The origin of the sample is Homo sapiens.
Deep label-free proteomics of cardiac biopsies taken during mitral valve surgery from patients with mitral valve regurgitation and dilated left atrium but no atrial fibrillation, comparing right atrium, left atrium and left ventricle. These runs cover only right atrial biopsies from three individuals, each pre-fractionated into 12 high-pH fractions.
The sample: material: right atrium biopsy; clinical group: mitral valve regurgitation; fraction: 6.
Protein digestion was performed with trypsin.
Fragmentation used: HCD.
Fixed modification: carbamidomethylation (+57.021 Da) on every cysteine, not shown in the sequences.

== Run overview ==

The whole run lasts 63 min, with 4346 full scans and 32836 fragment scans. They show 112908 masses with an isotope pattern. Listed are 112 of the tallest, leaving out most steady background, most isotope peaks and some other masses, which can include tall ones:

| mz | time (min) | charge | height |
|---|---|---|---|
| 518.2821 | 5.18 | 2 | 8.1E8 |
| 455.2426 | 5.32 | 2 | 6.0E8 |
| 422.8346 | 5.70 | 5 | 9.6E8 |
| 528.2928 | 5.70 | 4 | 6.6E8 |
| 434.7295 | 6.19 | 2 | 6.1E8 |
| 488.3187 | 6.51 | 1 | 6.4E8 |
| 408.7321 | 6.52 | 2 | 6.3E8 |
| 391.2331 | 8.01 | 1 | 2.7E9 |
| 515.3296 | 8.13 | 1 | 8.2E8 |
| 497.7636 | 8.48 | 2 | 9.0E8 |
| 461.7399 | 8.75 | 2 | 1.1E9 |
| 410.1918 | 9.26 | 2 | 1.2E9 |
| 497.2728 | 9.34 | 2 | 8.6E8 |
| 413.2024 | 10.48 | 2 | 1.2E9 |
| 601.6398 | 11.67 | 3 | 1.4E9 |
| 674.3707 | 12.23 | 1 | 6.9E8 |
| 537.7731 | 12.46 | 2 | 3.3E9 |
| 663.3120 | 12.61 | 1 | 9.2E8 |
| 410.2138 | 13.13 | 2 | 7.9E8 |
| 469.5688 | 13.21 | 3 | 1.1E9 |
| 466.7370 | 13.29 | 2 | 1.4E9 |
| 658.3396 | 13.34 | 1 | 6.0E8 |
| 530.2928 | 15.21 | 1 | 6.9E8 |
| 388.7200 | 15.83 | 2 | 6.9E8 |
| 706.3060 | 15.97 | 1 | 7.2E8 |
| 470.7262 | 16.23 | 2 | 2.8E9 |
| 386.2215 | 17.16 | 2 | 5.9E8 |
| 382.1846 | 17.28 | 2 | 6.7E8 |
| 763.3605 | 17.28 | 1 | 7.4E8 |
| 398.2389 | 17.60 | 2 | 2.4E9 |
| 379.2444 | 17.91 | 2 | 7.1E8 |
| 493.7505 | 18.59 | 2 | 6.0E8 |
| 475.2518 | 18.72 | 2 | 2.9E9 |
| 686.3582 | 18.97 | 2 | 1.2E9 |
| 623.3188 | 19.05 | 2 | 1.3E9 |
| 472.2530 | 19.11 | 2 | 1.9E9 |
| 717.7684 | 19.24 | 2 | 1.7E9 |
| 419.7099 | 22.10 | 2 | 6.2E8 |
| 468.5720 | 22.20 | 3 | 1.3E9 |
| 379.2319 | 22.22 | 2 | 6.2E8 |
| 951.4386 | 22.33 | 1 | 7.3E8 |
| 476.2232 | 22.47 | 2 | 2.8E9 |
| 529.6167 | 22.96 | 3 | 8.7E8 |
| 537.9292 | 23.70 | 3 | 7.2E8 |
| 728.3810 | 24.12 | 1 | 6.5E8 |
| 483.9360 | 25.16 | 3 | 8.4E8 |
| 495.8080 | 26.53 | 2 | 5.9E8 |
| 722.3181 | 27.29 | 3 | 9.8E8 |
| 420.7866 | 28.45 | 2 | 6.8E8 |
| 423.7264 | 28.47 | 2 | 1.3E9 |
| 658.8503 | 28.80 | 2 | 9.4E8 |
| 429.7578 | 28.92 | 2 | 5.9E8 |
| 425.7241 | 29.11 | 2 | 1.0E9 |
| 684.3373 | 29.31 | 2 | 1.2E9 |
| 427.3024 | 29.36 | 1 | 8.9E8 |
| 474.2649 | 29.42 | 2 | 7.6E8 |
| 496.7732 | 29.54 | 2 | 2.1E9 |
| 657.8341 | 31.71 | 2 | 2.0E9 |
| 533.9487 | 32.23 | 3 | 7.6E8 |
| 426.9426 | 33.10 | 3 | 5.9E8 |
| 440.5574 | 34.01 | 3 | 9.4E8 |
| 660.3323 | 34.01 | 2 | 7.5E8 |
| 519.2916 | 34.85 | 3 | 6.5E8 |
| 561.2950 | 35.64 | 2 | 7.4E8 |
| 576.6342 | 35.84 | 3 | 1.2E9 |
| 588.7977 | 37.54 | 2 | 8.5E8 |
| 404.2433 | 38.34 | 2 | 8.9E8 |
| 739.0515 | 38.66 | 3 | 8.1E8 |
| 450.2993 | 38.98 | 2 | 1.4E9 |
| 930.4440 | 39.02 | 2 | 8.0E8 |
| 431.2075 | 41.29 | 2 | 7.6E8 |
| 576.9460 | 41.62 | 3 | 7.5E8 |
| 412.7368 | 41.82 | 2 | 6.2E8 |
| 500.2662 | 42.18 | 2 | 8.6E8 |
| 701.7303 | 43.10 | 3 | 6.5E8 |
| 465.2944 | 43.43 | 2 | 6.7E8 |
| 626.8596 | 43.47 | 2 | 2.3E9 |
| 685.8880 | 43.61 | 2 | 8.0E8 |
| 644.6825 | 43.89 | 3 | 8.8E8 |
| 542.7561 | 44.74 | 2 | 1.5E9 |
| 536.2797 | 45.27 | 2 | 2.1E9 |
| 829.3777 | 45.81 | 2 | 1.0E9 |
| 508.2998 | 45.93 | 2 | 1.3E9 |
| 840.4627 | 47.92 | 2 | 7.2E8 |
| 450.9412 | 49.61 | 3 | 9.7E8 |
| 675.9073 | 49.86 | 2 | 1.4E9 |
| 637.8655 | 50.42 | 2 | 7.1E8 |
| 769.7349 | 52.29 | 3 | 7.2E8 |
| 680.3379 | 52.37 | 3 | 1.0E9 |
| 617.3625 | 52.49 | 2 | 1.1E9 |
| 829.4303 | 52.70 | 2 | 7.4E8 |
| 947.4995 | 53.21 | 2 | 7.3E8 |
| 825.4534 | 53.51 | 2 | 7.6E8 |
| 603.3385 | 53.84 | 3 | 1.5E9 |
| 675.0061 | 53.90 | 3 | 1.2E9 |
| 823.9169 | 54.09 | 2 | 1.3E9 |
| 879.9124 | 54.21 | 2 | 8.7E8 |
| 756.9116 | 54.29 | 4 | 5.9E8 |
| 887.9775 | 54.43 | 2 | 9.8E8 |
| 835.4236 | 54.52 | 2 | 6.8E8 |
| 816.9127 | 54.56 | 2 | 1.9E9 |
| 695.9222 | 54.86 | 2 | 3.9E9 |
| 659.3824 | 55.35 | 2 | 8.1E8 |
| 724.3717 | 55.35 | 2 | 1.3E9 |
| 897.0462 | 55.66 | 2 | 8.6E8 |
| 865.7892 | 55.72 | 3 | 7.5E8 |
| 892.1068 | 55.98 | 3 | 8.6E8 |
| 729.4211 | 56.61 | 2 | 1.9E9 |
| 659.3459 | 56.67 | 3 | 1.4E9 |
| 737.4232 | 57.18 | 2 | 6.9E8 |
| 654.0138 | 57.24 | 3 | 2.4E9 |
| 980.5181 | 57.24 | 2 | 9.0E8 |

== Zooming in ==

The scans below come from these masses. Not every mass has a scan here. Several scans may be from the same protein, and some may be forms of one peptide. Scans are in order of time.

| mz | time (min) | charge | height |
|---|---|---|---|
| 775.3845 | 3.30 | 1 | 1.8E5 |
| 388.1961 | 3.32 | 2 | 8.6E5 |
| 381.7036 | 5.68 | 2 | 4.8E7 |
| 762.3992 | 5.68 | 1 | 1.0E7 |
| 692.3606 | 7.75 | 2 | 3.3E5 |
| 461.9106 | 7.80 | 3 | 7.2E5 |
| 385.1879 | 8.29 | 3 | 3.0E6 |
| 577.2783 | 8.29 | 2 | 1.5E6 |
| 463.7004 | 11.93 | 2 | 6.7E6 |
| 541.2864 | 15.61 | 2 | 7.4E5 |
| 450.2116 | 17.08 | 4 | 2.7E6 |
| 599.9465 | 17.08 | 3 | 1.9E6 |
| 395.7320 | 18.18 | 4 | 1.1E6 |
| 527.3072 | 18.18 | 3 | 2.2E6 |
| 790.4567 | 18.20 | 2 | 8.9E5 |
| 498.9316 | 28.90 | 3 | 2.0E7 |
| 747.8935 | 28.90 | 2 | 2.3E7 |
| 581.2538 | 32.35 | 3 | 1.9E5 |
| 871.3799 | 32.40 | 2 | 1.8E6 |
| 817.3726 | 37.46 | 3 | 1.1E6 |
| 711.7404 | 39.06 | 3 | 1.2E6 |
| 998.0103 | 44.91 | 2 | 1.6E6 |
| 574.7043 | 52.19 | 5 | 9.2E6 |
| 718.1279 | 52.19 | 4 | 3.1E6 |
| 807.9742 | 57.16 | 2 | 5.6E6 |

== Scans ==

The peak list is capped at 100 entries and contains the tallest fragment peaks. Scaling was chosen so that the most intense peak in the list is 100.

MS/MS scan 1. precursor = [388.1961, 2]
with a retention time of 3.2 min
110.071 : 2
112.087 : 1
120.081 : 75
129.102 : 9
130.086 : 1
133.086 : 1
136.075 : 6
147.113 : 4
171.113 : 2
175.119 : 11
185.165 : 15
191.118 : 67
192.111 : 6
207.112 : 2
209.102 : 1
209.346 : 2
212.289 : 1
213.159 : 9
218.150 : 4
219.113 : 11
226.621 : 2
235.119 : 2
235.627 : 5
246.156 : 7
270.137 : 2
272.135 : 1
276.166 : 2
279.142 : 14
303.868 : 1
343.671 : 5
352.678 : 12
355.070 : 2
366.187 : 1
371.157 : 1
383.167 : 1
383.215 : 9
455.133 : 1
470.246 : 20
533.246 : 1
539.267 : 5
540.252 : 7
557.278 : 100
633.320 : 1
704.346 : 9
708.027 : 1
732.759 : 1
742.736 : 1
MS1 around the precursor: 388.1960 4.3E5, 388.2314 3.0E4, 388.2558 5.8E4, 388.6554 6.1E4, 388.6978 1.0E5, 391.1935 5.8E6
Assigned peaks:
175.119	y1
246.156	y2
383.215	y3
470.246	y4
235.627	y4(2+)
557.278	y5
279.142	y5(2+)
704.346	y6
352.678	y6(2+)
219.113	b2
366.187	y3-17
226.621	y4-18(2+)
539.267	y5-18
540.252	y5-17
270.137	y5-18(2+)
343.671	y6-18(2+)
191.118	a2
209.102	int. HA
383.167	int. SSHA
110.071	immonium H
112.087	immonium R-17
120.081	immonium F
Rank 1: AFSSHAR [99%]
Source protein: Protein phosphatase Mn(2+)-dependent 1K (PPM1K, Q8N3J5)

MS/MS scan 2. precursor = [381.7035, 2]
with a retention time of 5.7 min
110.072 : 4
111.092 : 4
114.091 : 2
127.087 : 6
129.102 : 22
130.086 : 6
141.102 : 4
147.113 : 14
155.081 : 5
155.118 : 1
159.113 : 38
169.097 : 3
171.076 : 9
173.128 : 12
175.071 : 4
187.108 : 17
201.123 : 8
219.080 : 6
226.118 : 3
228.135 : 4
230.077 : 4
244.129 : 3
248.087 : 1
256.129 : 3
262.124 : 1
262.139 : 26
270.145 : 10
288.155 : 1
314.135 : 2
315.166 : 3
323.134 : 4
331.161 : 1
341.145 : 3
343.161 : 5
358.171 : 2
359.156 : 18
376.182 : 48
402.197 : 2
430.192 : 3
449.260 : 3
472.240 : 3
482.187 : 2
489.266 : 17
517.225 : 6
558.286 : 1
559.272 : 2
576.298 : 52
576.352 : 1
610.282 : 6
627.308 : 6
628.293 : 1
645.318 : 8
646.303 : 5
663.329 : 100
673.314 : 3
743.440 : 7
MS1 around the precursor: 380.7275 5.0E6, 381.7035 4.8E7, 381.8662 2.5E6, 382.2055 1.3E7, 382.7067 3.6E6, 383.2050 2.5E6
Assigned peaks:
147.113	y1
262.139	y2
376.182	y3
489.266	y4
576.298	y5
663.329	y6
187.108	b2
129.102	y1-18
130.086	y1-17
244.129	y2-18
358.171	y3-18
359.156	y3-17
472.240	y4-17
558.286	y5-18
559.272	y5-17
645.318	y6-18
646.303	y6-17
169.097	b2-18
256.129	b3-18
159.113	a2
173.128	int. SI-28
175.071	int. SS
201.123	int. SI
228.135	int. IN
230.077	int. ND
270.145	int. SSI-18
288.155	int. SSI
315.166	int. SIN
343.161	int. IND
402.197	int. SSIN
430.192	int. SIND
Rank 1: VSSINDK [99%]
Source protein: Unconventional myosin-Ic (MYO1C, O00159)

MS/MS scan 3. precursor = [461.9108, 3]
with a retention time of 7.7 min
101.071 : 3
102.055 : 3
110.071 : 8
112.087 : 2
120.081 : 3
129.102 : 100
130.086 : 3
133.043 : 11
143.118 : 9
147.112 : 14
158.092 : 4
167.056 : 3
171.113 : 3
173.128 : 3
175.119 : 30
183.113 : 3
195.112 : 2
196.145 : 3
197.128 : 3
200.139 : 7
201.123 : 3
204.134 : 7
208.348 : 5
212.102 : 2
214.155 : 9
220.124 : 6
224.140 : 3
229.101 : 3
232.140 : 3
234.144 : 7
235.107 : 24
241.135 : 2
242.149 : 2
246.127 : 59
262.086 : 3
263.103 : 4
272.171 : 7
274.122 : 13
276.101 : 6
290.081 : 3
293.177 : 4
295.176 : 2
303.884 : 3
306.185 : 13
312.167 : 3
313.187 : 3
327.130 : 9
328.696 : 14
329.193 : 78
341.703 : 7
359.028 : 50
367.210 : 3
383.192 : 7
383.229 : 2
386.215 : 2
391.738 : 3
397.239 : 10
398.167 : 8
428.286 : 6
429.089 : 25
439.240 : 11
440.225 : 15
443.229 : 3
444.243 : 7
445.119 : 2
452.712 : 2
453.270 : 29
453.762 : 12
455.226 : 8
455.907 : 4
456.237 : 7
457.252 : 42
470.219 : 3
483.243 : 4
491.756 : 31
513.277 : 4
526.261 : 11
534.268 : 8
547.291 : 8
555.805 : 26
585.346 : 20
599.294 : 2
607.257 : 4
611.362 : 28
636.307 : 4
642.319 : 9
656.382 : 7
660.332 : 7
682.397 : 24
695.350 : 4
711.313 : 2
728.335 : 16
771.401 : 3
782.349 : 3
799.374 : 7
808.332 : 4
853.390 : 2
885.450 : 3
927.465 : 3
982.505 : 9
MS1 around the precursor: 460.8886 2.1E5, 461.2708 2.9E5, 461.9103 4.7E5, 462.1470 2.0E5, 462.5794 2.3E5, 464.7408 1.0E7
Assigned peaks:
175.119	y1
232.140	y2
329.193	y3
457.252	y4
585.346	y5
293.177	y5(2+)
656.382	y6
328.696	y6(2+)
885.450	y8
443.229	y8(2+)
982.505	y9
491.756	y9(2+)
555.805	y10(2+)
274.122	b2
728.335	b6
799.374	b7
927.465	b8
158.092	y1-17
312.167	y3-17
439.240	y4-18
440.225	y4-17
483.243	y9-17(2+)
547.291	y10-17(2+)
241.135	b4-18(2+)
711.313	b6-17
782.349	b7-17
133.043	a1
246.127	a2
455.907	p-18(3+)
456.237	p-17(3+)
200.139	int. AK
212.102	int. PN
327.130	int. PND
398.167	int. PNDA
455.226	int. KPND
526.261	int. PNDAK
101.071	immonium Q
112.087	immonium R-17
Rank 1: CIKPNDAKQPGR [99%]
Source protein: Unconventional myosin-Ic (MYO1C, O00159)

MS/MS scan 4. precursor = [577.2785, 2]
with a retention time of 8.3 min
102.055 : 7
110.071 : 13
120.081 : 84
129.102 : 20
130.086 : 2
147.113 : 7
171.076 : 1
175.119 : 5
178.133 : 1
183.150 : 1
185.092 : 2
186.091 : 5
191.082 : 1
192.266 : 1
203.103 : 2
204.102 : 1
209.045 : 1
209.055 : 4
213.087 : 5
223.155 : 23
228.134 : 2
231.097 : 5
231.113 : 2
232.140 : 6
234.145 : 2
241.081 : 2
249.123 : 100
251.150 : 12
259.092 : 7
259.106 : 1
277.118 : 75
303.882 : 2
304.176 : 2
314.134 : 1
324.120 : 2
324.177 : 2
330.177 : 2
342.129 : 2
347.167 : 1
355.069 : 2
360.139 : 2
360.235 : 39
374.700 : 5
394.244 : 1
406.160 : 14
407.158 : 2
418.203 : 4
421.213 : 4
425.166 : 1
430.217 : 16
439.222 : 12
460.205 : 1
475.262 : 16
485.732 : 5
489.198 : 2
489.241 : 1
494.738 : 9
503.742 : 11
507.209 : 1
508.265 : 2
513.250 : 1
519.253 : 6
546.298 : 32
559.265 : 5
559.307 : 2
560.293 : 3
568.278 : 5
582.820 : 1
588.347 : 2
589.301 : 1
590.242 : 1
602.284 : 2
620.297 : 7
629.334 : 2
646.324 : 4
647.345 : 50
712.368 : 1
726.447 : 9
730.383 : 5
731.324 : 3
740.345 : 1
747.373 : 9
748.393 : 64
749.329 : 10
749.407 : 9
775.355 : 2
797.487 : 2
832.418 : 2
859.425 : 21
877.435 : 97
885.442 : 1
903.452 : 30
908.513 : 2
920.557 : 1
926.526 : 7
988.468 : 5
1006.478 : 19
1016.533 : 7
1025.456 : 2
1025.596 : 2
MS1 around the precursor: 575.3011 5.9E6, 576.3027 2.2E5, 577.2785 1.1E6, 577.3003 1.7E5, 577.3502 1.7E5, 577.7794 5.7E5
Assigned peaks:
147.113	y1
360.235	y3
475.262	y4
546.298	y5
647.345	y6
324.177	y6(2+)
748.393	y7
374.700	y7(2+)
877.435	y8
439.222	y8(2+)
1006.478	y9
503.742	y9(2+)
277.118	b2
406.160	b3
507.209	b4
129.102	y1-18
130.086	y1-17
629.334	y6-18
730.383	y7-18
859.425	y8-18
430.217	y8-18(2+)
988.468	y9-18
494.738	y9-18(2+)
259.106	b2-18
489.198	b4-18
590.242	b5-18
249.123	a2
185.092	int. TT-18
203.103	int. TT
213.087	int. ET-18
231.097	int. ET
241.081	int. EE-18
259.092	int. EE
342.129	int. EET-18
360.139	int. EET
102.055	immonium E
120.081	immonium F
Rank 1: FEETTADGRK [99%]
Source protein: Fatty acid-binding protein 5 (FABP5, Q01469)

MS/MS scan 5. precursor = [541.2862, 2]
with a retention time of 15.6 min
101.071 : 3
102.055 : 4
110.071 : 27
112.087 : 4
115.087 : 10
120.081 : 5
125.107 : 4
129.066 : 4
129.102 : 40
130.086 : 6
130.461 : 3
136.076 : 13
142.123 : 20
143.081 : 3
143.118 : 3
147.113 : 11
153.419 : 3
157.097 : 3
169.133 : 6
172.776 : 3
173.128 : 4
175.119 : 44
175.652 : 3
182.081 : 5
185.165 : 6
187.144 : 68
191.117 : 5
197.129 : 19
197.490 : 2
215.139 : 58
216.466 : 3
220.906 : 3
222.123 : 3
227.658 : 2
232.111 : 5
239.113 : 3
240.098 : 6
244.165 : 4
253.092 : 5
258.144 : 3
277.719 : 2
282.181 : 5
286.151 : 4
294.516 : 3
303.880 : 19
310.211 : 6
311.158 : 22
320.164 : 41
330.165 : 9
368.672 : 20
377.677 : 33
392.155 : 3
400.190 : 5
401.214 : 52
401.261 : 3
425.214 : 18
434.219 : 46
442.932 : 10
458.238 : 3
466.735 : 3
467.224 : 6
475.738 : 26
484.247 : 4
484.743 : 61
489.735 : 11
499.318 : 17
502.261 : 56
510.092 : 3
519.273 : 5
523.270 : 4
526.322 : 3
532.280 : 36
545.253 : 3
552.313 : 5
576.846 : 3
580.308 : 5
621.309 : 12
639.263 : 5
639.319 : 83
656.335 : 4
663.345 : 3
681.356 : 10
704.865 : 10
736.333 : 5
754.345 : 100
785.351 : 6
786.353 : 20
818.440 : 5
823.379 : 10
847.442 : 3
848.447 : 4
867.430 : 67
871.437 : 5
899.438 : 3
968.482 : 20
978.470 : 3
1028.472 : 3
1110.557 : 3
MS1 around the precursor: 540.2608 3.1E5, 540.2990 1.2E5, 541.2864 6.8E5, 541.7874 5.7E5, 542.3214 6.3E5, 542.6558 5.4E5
Assigned peaks:
175.119	y1
401.214	y3
502.261	y4
639.319	y5
320.164	y5(2+)
754.345	y6
377.677	y6(2+)
867.430	y7
434.219	y7(2+)
968.482	y8
484.743	y8(2+)
215.139	b2
580.308	b5
681.356	b6
286.151	y2-18
484.247	y4-18
621.309	y5-18
311.158	y5-18(2+)
736.333	y6-18
368.672	y6-18(2+)
425.214	y7-18(2+)
475.738	y8-18(2+)
197.129	b2-18
310.211	b3-18
663.345	b6-18
187.144	a2
552.313	a5
532.280	p-18(2+)
239.113	int. HT
253.092	int. DH
330.165	int. TID
467.224	int. TIDH
102.055	immonium E
110.071	immonium H
112.087	immonium R-17
Rank 1: LTIDHTPER [99%]
Source protein: Protein phosphatase Mn(2+)-dependent 1K (PPM1K, Q8N3J5)

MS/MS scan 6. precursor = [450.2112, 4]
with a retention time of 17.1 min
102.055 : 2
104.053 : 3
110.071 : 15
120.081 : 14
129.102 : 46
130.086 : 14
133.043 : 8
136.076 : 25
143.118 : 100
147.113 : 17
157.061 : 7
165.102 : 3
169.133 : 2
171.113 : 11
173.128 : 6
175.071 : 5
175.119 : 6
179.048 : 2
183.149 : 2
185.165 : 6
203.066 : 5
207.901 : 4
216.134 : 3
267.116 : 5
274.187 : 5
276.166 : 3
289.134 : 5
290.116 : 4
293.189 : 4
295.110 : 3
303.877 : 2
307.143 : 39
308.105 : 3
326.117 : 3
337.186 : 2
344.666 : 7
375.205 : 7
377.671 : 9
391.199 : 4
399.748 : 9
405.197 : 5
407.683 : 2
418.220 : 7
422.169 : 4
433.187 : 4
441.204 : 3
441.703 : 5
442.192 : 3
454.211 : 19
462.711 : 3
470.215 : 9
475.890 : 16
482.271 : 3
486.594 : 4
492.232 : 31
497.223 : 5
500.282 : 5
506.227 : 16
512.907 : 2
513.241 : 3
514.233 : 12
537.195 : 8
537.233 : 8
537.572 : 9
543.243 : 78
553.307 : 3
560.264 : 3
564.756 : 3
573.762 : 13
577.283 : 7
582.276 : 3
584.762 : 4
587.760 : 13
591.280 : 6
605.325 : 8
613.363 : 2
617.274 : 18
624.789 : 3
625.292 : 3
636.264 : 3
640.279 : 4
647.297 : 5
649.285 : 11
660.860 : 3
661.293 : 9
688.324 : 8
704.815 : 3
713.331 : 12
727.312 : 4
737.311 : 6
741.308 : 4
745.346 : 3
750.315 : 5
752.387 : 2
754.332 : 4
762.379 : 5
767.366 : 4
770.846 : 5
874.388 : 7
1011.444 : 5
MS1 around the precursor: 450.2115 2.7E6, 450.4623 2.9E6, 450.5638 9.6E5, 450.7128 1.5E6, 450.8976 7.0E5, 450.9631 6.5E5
Assigned peaks:
147.113	y1
307.143	y2
454.211	y3
617.274	y4
754.332	y5
377.671	y5(2+)
442.192	y6(2+)
584.762	y8(2+)
649.285	y9(2+)
713.331	y10(2+)
475.890	y10(3+)
770.846	y11(2+)
514.233	y11(3+)
543.243	y12(3+)
407.683	y12(4+)
171.113	b2
591.280	b10(2+)
129.102	y1-18
130.086	y1-17
289.134	y2-18
290.116	y2-17
737.311	y5-17
640.279	y9-18(2+)
704.815	y10-17(2+)
582.276	b10-18(2+)
143.118	a2
175.071	int. SD-28
203.066	int. SD
308.105	int. FC
102.055	immonium E
110.071	immonium H
120.081	immonium F
133.043	immonium C(cam)
136.076	immonium Y
Rank 1: GLSDKQ(+0.98)REEHYFCK [98%]
Source protein: ADP-ribose glycohydrolase MACROD1 (MACROD1, Q9BQ69)

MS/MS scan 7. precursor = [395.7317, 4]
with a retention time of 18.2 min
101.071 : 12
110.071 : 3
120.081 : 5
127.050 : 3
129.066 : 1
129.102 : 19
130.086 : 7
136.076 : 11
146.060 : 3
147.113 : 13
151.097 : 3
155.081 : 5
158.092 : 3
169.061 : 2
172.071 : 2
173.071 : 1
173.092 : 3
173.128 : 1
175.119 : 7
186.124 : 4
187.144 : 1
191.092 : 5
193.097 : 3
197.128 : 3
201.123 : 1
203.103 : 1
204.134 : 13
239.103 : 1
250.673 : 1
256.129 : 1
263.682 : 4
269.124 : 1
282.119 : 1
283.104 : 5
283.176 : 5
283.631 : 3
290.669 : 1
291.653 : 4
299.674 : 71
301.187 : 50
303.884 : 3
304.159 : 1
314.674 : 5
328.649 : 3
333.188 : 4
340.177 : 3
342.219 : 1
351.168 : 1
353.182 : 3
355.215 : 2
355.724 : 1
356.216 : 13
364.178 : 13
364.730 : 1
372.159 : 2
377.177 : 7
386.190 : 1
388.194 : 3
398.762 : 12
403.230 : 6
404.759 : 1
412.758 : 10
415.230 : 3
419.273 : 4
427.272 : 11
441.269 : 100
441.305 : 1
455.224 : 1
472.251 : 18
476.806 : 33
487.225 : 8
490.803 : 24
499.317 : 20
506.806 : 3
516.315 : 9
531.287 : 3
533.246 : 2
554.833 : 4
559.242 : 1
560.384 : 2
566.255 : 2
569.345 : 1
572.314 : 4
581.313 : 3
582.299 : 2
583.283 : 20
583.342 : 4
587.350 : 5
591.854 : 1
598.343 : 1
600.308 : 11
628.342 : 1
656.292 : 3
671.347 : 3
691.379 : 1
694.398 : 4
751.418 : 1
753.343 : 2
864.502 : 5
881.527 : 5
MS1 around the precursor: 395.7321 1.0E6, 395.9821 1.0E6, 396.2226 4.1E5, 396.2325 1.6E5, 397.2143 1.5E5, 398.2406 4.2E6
Assigned peaks:
147.113	y1
204.134	y2
301.187	y3
151.097	y3(2+)
415.230	y4
472.251	y5
600.308	y6
598.343	b5
299.674	b5(2+)
356.216	b6(2+)
412.758	b7(2+)
881.527	b8
441.269	b8(2+)
490.803	b9(2+)
554.833	b10(2+)
583.342	b11(2+)
129.102	y1-18
130.086	y1-17
186.124	y2-18
283.176	y3-18
455.224	y5-17
583.283	y6-17
581.313	b5-17
290.669	b5-18(2+)
694.398	b6-17
864.502	b8-17
155.081	int. PG
172.071	int. GN
269.124	int. GNP
101.071	immonium Q
Rank 1: LRRGDIIGVQGNPGK [99%]
Source protein: Lysine--tRNA ligase (KARS1, Q15046)

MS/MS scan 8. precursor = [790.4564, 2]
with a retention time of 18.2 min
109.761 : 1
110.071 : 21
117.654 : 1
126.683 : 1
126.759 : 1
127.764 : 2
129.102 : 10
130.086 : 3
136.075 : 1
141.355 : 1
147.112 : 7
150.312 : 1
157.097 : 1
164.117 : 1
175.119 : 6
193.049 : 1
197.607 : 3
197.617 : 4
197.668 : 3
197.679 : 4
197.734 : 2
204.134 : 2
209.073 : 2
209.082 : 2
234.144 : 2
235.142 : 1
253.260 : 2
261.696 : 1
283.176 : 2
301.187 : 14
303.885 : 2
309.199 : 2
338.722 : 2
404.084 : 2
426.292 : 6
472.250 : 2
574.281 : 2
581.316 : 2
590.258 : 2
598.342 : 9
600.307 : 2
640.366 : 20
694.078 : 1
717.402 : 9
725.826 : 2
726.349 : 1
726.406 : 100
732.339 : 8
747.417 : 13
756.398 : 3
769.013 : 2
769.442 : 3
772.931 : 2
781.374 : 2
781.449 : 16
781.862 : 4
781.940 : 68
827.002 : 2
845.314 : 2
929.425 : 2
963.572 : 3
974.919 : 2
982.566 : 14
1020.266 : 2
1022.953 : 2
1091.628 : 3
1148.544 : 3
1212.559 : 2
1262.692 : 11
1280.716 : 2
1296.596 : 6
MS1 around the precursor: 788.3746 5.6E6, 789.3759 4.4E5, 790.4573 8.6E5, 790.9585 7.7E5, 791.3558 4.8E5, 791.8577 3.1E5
The same neutral mass as scan 7, in a different charge state and at about the same time. Shared peaks include scan 7's b5, y1, y2, y3, y5 and y6.
Assigned peaks:
147.112	y1
204.134	y2
301.187	y3
472.250	y5
600.307	y6
756.398	y8
982.566	y10
426.292	b3
598.342	b5
640.366	b12(2+)
717.402	b14(2+)
129.102	y1-18
130.086	y1-17
283.176	y3-18
581.316	b5-17
963.572	b9-17
1091.628	b10-17
1262.692	b12-17
781.449	p-18(2+)
781.940	p-17(2+)
157.097	int. GV
Rank 1: LRRGDIIGVQGNPGK [99%]
Source protein: Lysine--tRNA ligase (KARS1, Q15046)

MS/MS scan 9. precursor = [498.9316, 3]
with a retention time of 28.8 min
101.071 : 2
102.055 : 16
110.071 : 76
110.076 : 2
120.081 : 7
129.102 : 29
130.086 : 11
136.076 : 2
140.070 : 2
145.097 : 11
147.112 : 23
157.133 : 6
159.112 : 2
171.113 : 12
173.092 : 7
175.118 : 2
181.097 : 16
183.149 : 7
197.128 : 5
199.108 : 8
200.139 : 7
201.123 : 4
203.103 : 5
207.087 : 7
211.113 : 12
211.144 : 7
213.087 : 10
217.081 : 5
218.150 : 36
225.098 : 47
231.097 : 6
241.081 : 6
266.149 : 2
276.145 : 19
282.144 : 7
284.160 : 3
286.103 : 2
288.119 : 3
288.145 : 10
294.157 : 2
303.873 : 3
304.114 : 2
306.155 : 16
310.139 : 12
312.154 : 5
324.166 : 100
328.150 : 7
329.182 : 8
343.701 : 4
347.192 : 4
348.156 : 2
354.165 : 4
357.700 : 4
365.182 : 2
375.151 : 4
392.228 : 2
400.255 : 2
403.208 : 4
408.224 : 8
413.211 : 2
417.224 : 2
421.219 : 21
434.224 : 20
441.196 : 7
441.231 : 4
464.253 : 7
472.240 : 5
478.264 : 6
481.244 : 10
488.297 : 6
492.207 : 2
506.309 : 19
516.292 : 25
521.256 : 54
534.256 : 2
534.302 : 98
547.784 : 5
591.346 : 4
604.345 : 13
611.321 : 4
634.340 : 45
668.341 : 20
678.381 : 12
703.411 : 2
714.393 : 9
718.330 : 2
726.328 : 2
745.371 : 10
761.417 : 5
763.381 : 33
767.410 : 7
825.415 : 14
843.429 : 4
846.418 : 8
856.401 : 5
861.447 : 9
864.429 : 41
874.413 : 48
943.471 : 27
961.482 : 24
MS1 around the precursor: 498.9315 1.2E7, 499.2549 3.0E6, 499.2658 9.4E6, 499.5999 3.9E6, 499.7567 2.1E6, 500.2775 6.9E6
Assigned peaks:
147.112	y1
218.150	y2
347.192	y3
434.224	y4
521.256	y5
634.340	y6
763.381	y7
864.429	y8
961.482	y9
481.244	y9(2+)
225.098	b2
324.166	b3
421.219	b4
211.113	b4(2+)
534.302	b5
861.447	b8
129.102	y1-18
130.086	y1-17
200.139	y2-18
201.123	y2-17
329.182	y3-18
745.371	y7-18
846.418	y8-18
943.471	y9-18
472.240	y9-18(2+)
207.087	b2-18
306.155	b3-18
403.208	b4-18
516.292	b5-18
714.393	b7-18
357.700	b7-18(2+)
843.429	b8-18
506.309	a5
171.113	int. PT-28
181.097	int. PT-18
183.149	int. PL-28
197.128	int. VP
199.108	int. PT
203.103	int. TE-28
211.144	int. PL
213.087	int. TE-18
217.081	int. SE
231.097	int. TE
266.149	int. SVP-18
284.160	int. SVP
286.103	int. SSE-18
288.119	int. SEA
304.114	int. SSE
310.139	int. PTE-18
328.150	int. PTE
375.151	int. SSEA
441.231	int. LPTE
102.055	immonium E
110.071	immonium H
Rank 1: HSVPLPTELSSEAK [99%]
Source protein: MICOS complex subunit MIC27 (APOOL, Q6UXV4)

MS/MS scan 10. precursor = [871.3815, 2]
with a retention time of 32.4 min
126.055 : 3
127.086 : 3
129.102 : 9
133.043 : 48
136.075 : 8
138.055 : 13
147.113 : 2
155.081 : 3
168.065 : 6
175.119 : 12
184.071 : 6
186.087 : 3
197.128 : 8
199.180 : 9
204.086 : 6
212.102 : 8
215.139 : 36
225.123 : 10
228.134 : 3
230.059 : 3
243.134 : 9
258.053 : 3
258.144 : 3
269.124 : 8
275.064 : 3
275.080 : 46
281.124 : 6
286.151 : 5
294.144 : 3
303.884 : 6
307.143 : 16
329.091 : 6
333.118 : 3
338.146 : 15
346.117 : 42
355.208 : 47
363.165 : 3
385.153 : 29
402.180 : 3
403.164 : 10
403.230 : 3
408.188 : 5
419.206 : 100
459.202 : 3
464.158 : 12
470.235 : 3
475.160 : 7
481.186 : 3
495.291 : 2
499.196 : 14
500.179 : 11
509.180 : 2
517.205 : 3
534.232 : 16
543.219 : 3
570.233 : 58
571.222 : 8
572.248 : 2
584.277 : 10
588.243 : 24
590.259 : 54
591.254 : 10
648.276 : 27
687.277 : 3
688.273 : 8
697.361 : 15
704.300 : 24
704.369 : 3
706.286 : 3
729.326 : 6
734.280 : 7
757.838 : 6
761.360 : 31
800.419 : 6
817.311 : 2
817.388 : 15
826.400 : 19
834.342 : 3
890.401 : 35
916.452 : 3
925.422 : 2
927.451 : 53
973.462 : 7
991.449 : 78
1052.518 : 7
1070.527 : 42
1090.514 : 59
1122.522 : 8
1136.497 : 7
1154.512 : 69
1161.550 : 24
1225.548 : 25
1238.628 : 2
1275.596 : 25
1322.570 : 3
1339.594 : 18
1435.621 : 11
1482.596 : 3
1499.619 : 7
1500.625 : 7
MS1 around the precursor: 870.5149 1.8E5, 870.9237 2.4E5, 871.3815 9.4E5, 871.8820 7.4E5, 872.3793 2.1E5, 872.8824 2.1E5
Assigned peaks:
175.119	y1
419.206	y3
534.232	y4
648.276	y5
761.360	y6
890.401	y7
991.449	y8
1154.512	y9
1225.548	y10
1339.594	y11
1499.619	y12
243.134	b2
403.164	b3
517.205	b4
588.243	b5
355.208	y3-64
402.180	y3-17
470.235	y4-64
584.277	y5-64
697.361	y6-64
826.400	y7-64
927.451	y8-64
1090.514	y9-64
1136.497	y9-18
1161.550	y10-64
1275.596	y11-64
1322.570	y11-17
1435.621	y12-64
1482.596	y12-17
225.123	b2-18
385.153	b3-18
499.196	b4-18
500.179	b4-17
570.233	b5-18
571.222	b5-17
734.280	b6-17
834.342	b7-18
215.139	a2
186.087	int. NA
228.134	int. LN
275.080	int. CN
346.117	int. CNA
459.202	int. ICNA
509.180	int. CNAY
133.043	immonium C(cam)
136.075	immonium Y
1500.625	y12 M+1
Rank 1: EICNAYTELNDPM(+15.99)R [99%]
Source protein: Lysine--tRNA ligase (KARS1, Q15046)

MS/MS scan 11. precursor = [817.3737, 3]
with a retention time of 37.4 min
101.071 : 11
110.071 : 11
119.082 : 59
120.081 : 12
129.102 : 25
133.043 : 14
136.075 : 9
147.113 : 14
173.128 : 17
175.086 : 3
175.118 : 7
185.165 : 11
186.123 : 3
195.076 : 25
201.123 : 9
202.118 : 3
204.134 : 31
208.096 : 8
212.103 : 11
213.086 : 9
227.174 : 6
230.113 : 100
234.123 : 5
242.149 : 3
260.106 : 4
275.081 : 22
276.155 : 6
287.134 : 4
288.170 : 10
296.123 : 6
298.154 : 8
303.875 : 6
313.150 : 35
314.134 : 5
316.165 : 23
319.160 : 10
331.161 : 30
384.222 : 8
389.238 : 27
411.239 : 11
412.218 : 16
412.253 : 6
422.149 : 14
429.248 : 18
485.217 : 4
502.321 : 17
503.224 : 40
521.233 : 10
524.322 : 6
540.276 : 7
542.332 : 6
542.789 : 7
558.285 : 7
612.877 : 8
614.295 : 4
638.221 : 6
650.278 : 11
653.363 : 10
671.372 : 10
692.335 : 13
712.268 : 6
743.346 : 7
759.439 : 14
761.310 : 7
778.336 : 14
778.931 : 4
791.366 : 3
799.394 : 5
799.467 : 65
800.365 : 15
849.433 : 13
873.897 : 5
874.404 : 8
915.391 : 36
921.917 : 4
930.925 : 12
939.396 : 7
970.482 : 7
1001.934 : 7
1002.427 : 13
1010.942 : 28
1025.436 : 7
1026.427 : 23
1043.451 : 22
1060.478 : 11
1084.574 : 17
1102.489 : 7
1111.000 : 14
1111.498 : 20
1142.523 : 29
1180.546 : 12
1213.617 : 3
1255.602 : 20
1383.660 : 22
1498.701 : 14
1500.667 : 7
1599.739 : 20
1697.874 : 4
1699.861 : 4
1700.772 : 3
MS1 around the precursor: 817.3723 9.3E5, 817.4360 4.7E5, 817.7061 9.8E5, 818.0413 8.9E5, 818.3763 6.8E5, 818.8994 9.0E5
Assigned peaks:
147.113	y1
204.134	y2
319.160	y3
521.233	y4
650.278	y5
778.336	y6
915.391	y7
1043.451	y8
1142.523	y9
1255.602	y10
1383.660	y12
692.335	y12(2+)
1498.701	y13
1599.739	y14
800.365	y14(2+)
873.897	y15(2+)
930.925	y16(2+)
1010.942	y17(2+)
1060.478	y18(2+)
1111.000	y19(2+)
230.113	b2
331.161	b3
129.102	y1-18
186.123	y2-18
503.224	y4-18
761.310	y6-17
1025.436	y8-18
1026.427	y8-17
791.366	y14-18(2+)
921.917	y16-18(2+)
1001.934	y17-18(2+)
1002.427	y17-17(2+)
1102.489	y19-17(2+)
212.103	b2-18
213.086	b2-17
313.150	b3-18
314.134	b3-17
412.218	b4-18
202.118	a2
173.128	int. TV-28
201.123	int. TV
242.149	int. GAL
260.106	int. VC
275.081	int. CN
412.253	int. ALVQ
422.149	int. CNF
101.071	immonium Q
110.071	immonium H
120.081	immonium F
133.043	immonium C(cam)
874.404	y15(2+) M+1
1111.498	y19(2+) M+1
Rank 1: TQTVCNFTDGALVQHQEW(+15.99)DGK [90%]
Source protein: Fatty acid-binding protein 5 (FABP5, Q01469) (or a close relative)

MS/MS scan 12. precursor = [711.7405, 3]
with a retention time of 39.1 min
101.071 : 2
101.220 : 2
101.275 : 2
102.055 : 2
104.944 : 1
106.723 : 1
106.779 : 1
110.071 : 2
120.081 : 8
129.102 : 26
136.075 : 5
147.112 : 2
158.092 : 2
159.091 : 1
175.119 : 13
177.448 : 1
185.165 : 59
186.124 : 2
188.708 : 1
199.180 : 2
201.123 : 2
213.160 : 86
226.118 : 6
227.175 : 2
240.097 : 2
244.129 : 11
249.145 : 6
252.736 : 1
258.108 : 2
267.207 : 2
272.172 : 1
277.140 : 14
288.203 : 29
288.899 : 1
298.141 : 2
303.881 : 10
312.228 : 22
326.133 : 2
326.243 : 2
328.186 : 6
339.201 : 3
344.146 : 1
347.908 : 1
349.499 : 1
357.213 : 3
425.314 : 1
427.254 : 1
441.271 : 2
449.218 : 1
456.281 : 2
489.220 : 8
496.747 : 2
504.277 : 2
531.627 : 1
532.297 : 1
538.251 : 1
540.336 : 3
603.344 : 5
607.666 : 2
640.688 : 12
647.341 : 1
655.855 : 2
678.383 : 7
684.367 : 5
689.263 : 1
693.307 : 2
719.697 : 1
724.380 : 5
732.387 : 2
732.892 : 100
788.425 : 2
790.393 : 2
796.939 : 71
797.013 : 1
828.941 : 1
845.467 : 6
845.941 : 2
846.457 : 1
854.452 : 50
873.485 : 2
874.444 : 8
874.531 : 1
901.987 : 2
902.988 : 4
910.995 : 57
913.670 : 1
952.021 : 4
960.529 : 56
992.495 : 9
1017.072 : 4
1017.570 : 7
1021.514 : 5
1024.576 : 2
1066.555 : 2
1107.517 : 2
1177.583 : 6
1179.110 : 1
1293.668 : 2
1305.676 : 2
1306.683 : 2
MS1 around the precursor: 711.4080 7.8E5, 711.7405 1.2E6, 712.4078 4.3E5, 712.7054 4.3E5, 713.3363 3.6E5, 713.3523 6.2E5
Assigned peaks: none made
Rank 1: unknown

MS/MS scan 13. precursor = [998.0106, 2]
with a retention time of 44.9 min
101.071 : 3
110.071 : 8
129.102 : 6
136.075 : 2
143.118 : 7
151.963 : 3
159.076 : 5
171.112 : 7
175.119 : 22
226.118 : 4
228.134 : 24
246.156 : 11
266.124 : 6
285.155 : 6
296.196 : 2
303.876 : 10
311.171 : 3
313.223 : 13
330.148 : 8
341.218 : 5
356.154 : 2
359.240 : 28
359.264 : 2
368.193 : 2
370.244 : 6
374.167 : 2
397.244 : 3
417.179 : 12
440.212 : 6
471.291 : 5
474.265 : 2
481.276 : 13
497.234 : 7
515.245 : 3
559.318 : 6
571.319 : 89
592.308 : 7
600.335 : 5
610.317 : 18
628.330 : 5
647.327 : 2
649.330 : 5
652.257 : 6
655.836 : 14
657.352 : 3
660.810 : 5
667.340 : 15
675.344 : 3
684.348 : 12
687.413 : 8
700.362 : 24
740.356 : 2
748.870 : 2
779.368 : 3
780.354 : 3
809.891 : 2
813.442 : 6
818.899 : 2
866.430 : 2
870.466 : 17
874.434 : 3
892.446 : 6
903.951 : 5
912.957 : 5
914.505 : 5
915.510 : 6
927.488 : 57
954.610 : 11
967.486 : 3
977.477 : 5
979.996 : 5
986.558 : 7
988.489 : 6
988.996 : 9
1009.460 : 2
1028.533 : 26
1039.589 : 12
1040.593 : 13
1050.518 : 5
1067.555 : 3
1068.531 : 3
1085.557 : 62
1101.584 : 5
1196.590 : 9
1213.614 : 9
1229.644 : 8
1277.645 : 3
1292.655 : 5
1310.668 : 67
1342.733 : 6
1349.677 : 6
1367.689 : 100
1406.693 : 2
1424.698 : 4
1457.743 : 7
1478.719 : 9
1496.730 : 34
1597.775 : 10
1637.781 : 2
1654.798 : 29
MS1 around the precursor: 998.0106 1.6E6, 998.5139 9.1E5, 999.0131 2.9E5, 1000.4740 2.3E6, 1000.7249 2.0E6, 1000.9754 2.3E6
Assigned peaks:
175.119	y1
246.156	y2
359.240	y3
474.265	y4
571.319	y5
700.362	y6
813.442	y7
870.466	y8
927.488	y9
1028.533	y10
1085.557	y11
1213.614	y12
1310.668	y13
655.836	y13(2+)
1367.689	y14
684.348	y14(2+)
1496.730	y15
748.870	y15(2+)
1597.775	y16
1654.798	y17
912.957	y19(2+)
171.112	b2
228.134	b3
341.218	b4
628.330	b7
967.486	b11
1068.531	b12
1424.698	b16
1067.555	y11-18
1196.590	y12-17
1292.655	y13-18
647.327	y13-17(2+)
1349.677	y14-18
675.344	y14-18(2+)
1478.719	y15-18
740.356	y15-17(2+)
1637.781	y17-17
818.899	y17-18(2+)
903.951	y19-18(2+)
481.276	b6-18
610.317	b7-18
667.340	b8-18
892.446	b10-18
1050.518	b12-18
1277.645	b15-18
1406.693	b16-18
143.118	a2
313.223	a4
600.335	a7
988.996	p-18(2+)
159.076	int. GT
226.118	int. PQ
101.071	immonium Q
Rank 1: GLGLGTEGPQGTGGLEPDLAR [99%]
Source protein: E3 ubiquitin-protein ligase RNF31 (RNF31, Q96EP0)

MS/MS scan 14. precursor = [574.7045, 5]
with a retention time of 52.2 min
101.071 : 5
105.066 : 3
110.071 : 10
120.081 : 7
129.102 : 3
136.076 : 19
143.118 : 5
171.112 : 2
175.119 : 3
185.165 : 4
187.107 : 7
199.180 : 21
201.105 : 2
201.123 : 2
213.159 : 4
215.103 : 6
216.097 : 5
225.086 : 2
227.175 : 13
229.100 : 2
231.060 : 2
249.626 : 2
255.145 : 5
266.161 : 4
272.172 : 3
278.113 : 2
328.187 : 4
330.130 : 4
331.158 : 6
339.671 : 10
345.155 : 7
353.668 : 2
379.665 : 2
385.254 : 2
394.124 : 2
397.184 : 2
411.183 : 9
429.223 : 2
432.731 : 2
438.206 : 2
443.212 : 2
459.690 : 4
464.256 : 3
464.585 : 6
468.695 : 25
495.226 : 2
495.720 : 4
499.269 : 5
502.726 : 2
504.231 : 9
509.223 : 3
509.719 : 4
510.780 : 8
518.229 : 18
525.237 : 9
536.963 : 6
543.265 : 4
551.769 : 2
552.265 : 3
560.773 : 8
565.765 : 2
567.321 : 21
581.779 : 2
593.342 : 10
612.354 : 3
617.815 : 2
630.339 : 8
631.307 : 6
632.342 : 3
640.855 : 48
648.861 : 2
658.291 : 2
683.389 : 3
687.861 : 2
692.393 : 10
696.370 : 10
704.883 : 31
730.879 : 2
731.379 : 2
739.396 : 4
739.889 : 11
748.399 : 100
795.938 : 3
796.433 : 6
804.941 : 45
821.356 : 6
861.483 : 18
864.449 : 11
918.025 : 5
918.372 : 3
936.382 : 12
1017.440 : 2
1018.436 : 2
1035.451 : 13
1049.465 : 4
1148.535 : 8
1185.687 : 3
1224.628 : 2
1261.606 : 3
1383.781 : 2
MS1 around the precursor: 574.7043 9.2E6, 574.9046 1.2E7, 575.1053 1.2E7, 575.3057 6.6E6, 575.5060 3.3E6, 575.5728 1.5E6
Assigned peaks:
175.119	y1
272.172	y2
385.254	y3
630.339	y6
864.449	y8
432.731	y8(2+)
510.780	y9(2+)
567.321	y10(2+)
640.855	y11(2+)
704.883	y12(2+)
748.399	y13(2+)
499.269	y13(3+)
804.941	y14(2+)
536.963	y14(3+)
861.483	y15(2+)
918.025	y16(2+)
612.354	y16(3+)
266.161	b2
429.223	b3
543.265	b4
353.668	b5(2+)
821.356	b6
411.183	b6(2+)
936.382	b7
468.695	b7(2+)
1035.451	b8
518.229	b8(2+)
1148.535	b9
631.307	b10(2+)
687.861	b11(2+)
255.145	y2-17
632.342	y11-17(2+)
696.370	y12-17(2+)
739.396	y13-18(2+)
739.889	y13-17(2+)
795.938	y14-18(2+)
796.433	y14-17(2+)
345.155	b5-17(2+)
918.372	b7-18
459.690	b7-18(2+)
1017.440	b8-18
509.223	b8-18(2+)
509.719	b8-17(2+)
565.765	b9-18(2+)
185.165	int. VL-28
187.107	int. DV-28
199.180	int. LL-28
201.123	int. LS
213.159	int. VL
215.103	int. DV
216.097	int. SQ
227.175	int. LL
231.060	int. DD
278.113	int. YN
328.187	int. DVL
330.130	int. DDV
394.124	int. YDD
443.212	int. DDVL
101.071	immonium Q
110.071	immonium H
120.081	immonium F
136.076	immonium Y
1018.436	b8-18 M+1
Rank 1: HKYNYDDVLLLSQFIRPHGGMLPR [99%]
Source protein: Large ribosomal subunit protein mL66 (MRPS18A, Q9NVS2)

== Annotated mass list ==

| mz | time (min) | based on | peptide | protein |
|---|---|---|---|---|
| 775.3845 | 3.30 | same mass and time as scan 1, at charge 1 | AFSSHAR | PPM1K |
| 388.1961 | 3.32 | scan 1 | AFSSHAR | PPM1K |
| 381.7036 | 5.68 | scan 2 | VSSINDK | MYO1C |
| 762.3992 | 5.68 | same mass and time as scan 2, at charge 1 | VSSINDK | MYO1C |
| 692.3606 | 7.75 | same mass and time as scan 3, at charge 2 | CIKPNDAKQPGR | MYO1C |
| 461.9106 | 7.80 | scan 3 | CIKPNDAKQPGR | MYO1C |
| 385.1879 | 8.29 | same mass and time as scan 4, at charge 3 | FEETTADGRK | FABP5 |
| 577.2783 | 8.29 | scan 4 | FEETTADGRK | FABP5 |
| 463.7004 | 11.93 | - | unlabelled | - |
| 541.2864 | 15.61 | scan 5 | LTIDHTPER | PPM1K |
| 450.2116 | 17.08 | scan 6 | GLSDKQ(+0.98)REEHYFCK | MACROD1 |
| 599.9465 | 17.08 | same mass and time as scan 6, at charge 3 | GLSDKQ(+0.98)REEHYFCK | MACROD1 |
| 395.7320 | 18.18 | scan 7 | LRRGDIIGVQGNPGK | KARS1 |
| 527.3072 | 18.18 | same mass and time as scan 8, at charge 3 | LRRGDIIGVQGNPGK | KARS1 |
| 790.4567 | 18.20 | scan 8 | LRRGDIIGVQGNPGK | KARS1 |
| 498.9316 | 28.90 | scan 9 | HSVPLPTELSSEAK | APOOL |
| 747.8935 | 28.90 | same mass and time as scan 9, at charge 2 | HSVPLPTELSSEAK | APOOL |
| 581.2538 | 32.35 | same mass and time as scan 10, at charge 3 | EICNAYTELNDPM(+15.99)R | KARS1 |
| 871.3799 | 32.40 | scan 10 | EICNAYTELNDPM(+15.99)R | KARS1 |
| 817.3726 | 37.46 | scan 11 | TQTVCNFTDGALVQHQEW(+15.99)DGK | FABP5 (or a close relative) |
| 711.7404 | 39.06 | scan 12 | unlabelled | - |
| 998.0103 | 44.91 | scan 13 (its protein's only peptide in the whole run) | GLGLGTEGPQGTGGLEPDLAR | RNF31 (rests on one peptide) |
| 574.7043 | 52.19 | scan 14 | HKYNYDDVLLLSQFIRPHGGMLPR | MRPS18A |
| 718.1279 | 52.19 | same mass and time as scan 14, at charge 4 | HKYNYDDVLLLSQFIRPHGGMLPR | MRPS18A |
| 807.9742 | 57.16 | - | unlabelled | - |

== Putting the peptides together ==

- Scans 1 and 5: 2 peptides of Protein phosphatase Mn(2+)-dependent 1K (PPM1K, Q8N3J5). These scans cover residues 170-176 and 222-230 of its 372 residues.
- Scans 2 and 3: 2 peptides of Unconventional myosin-Ic (MYO1C, O00159). These scans cover residues 275-281 and 625-636 of its 1063 residues.
- Scans 4 and 11: 2 peptides of Fatty acid-binding protein 5 (FABP5, Q01469). These scans cover residues 73-103 of its 135 residues. 1 of the peptides could also come from a close relative.
- Scans 7, 8 and 10: 2 peptides of Lysine--tRNA ligase (KARS1, Q15046). These scans cover residues 176-190 and 494-507 of its 597 residues.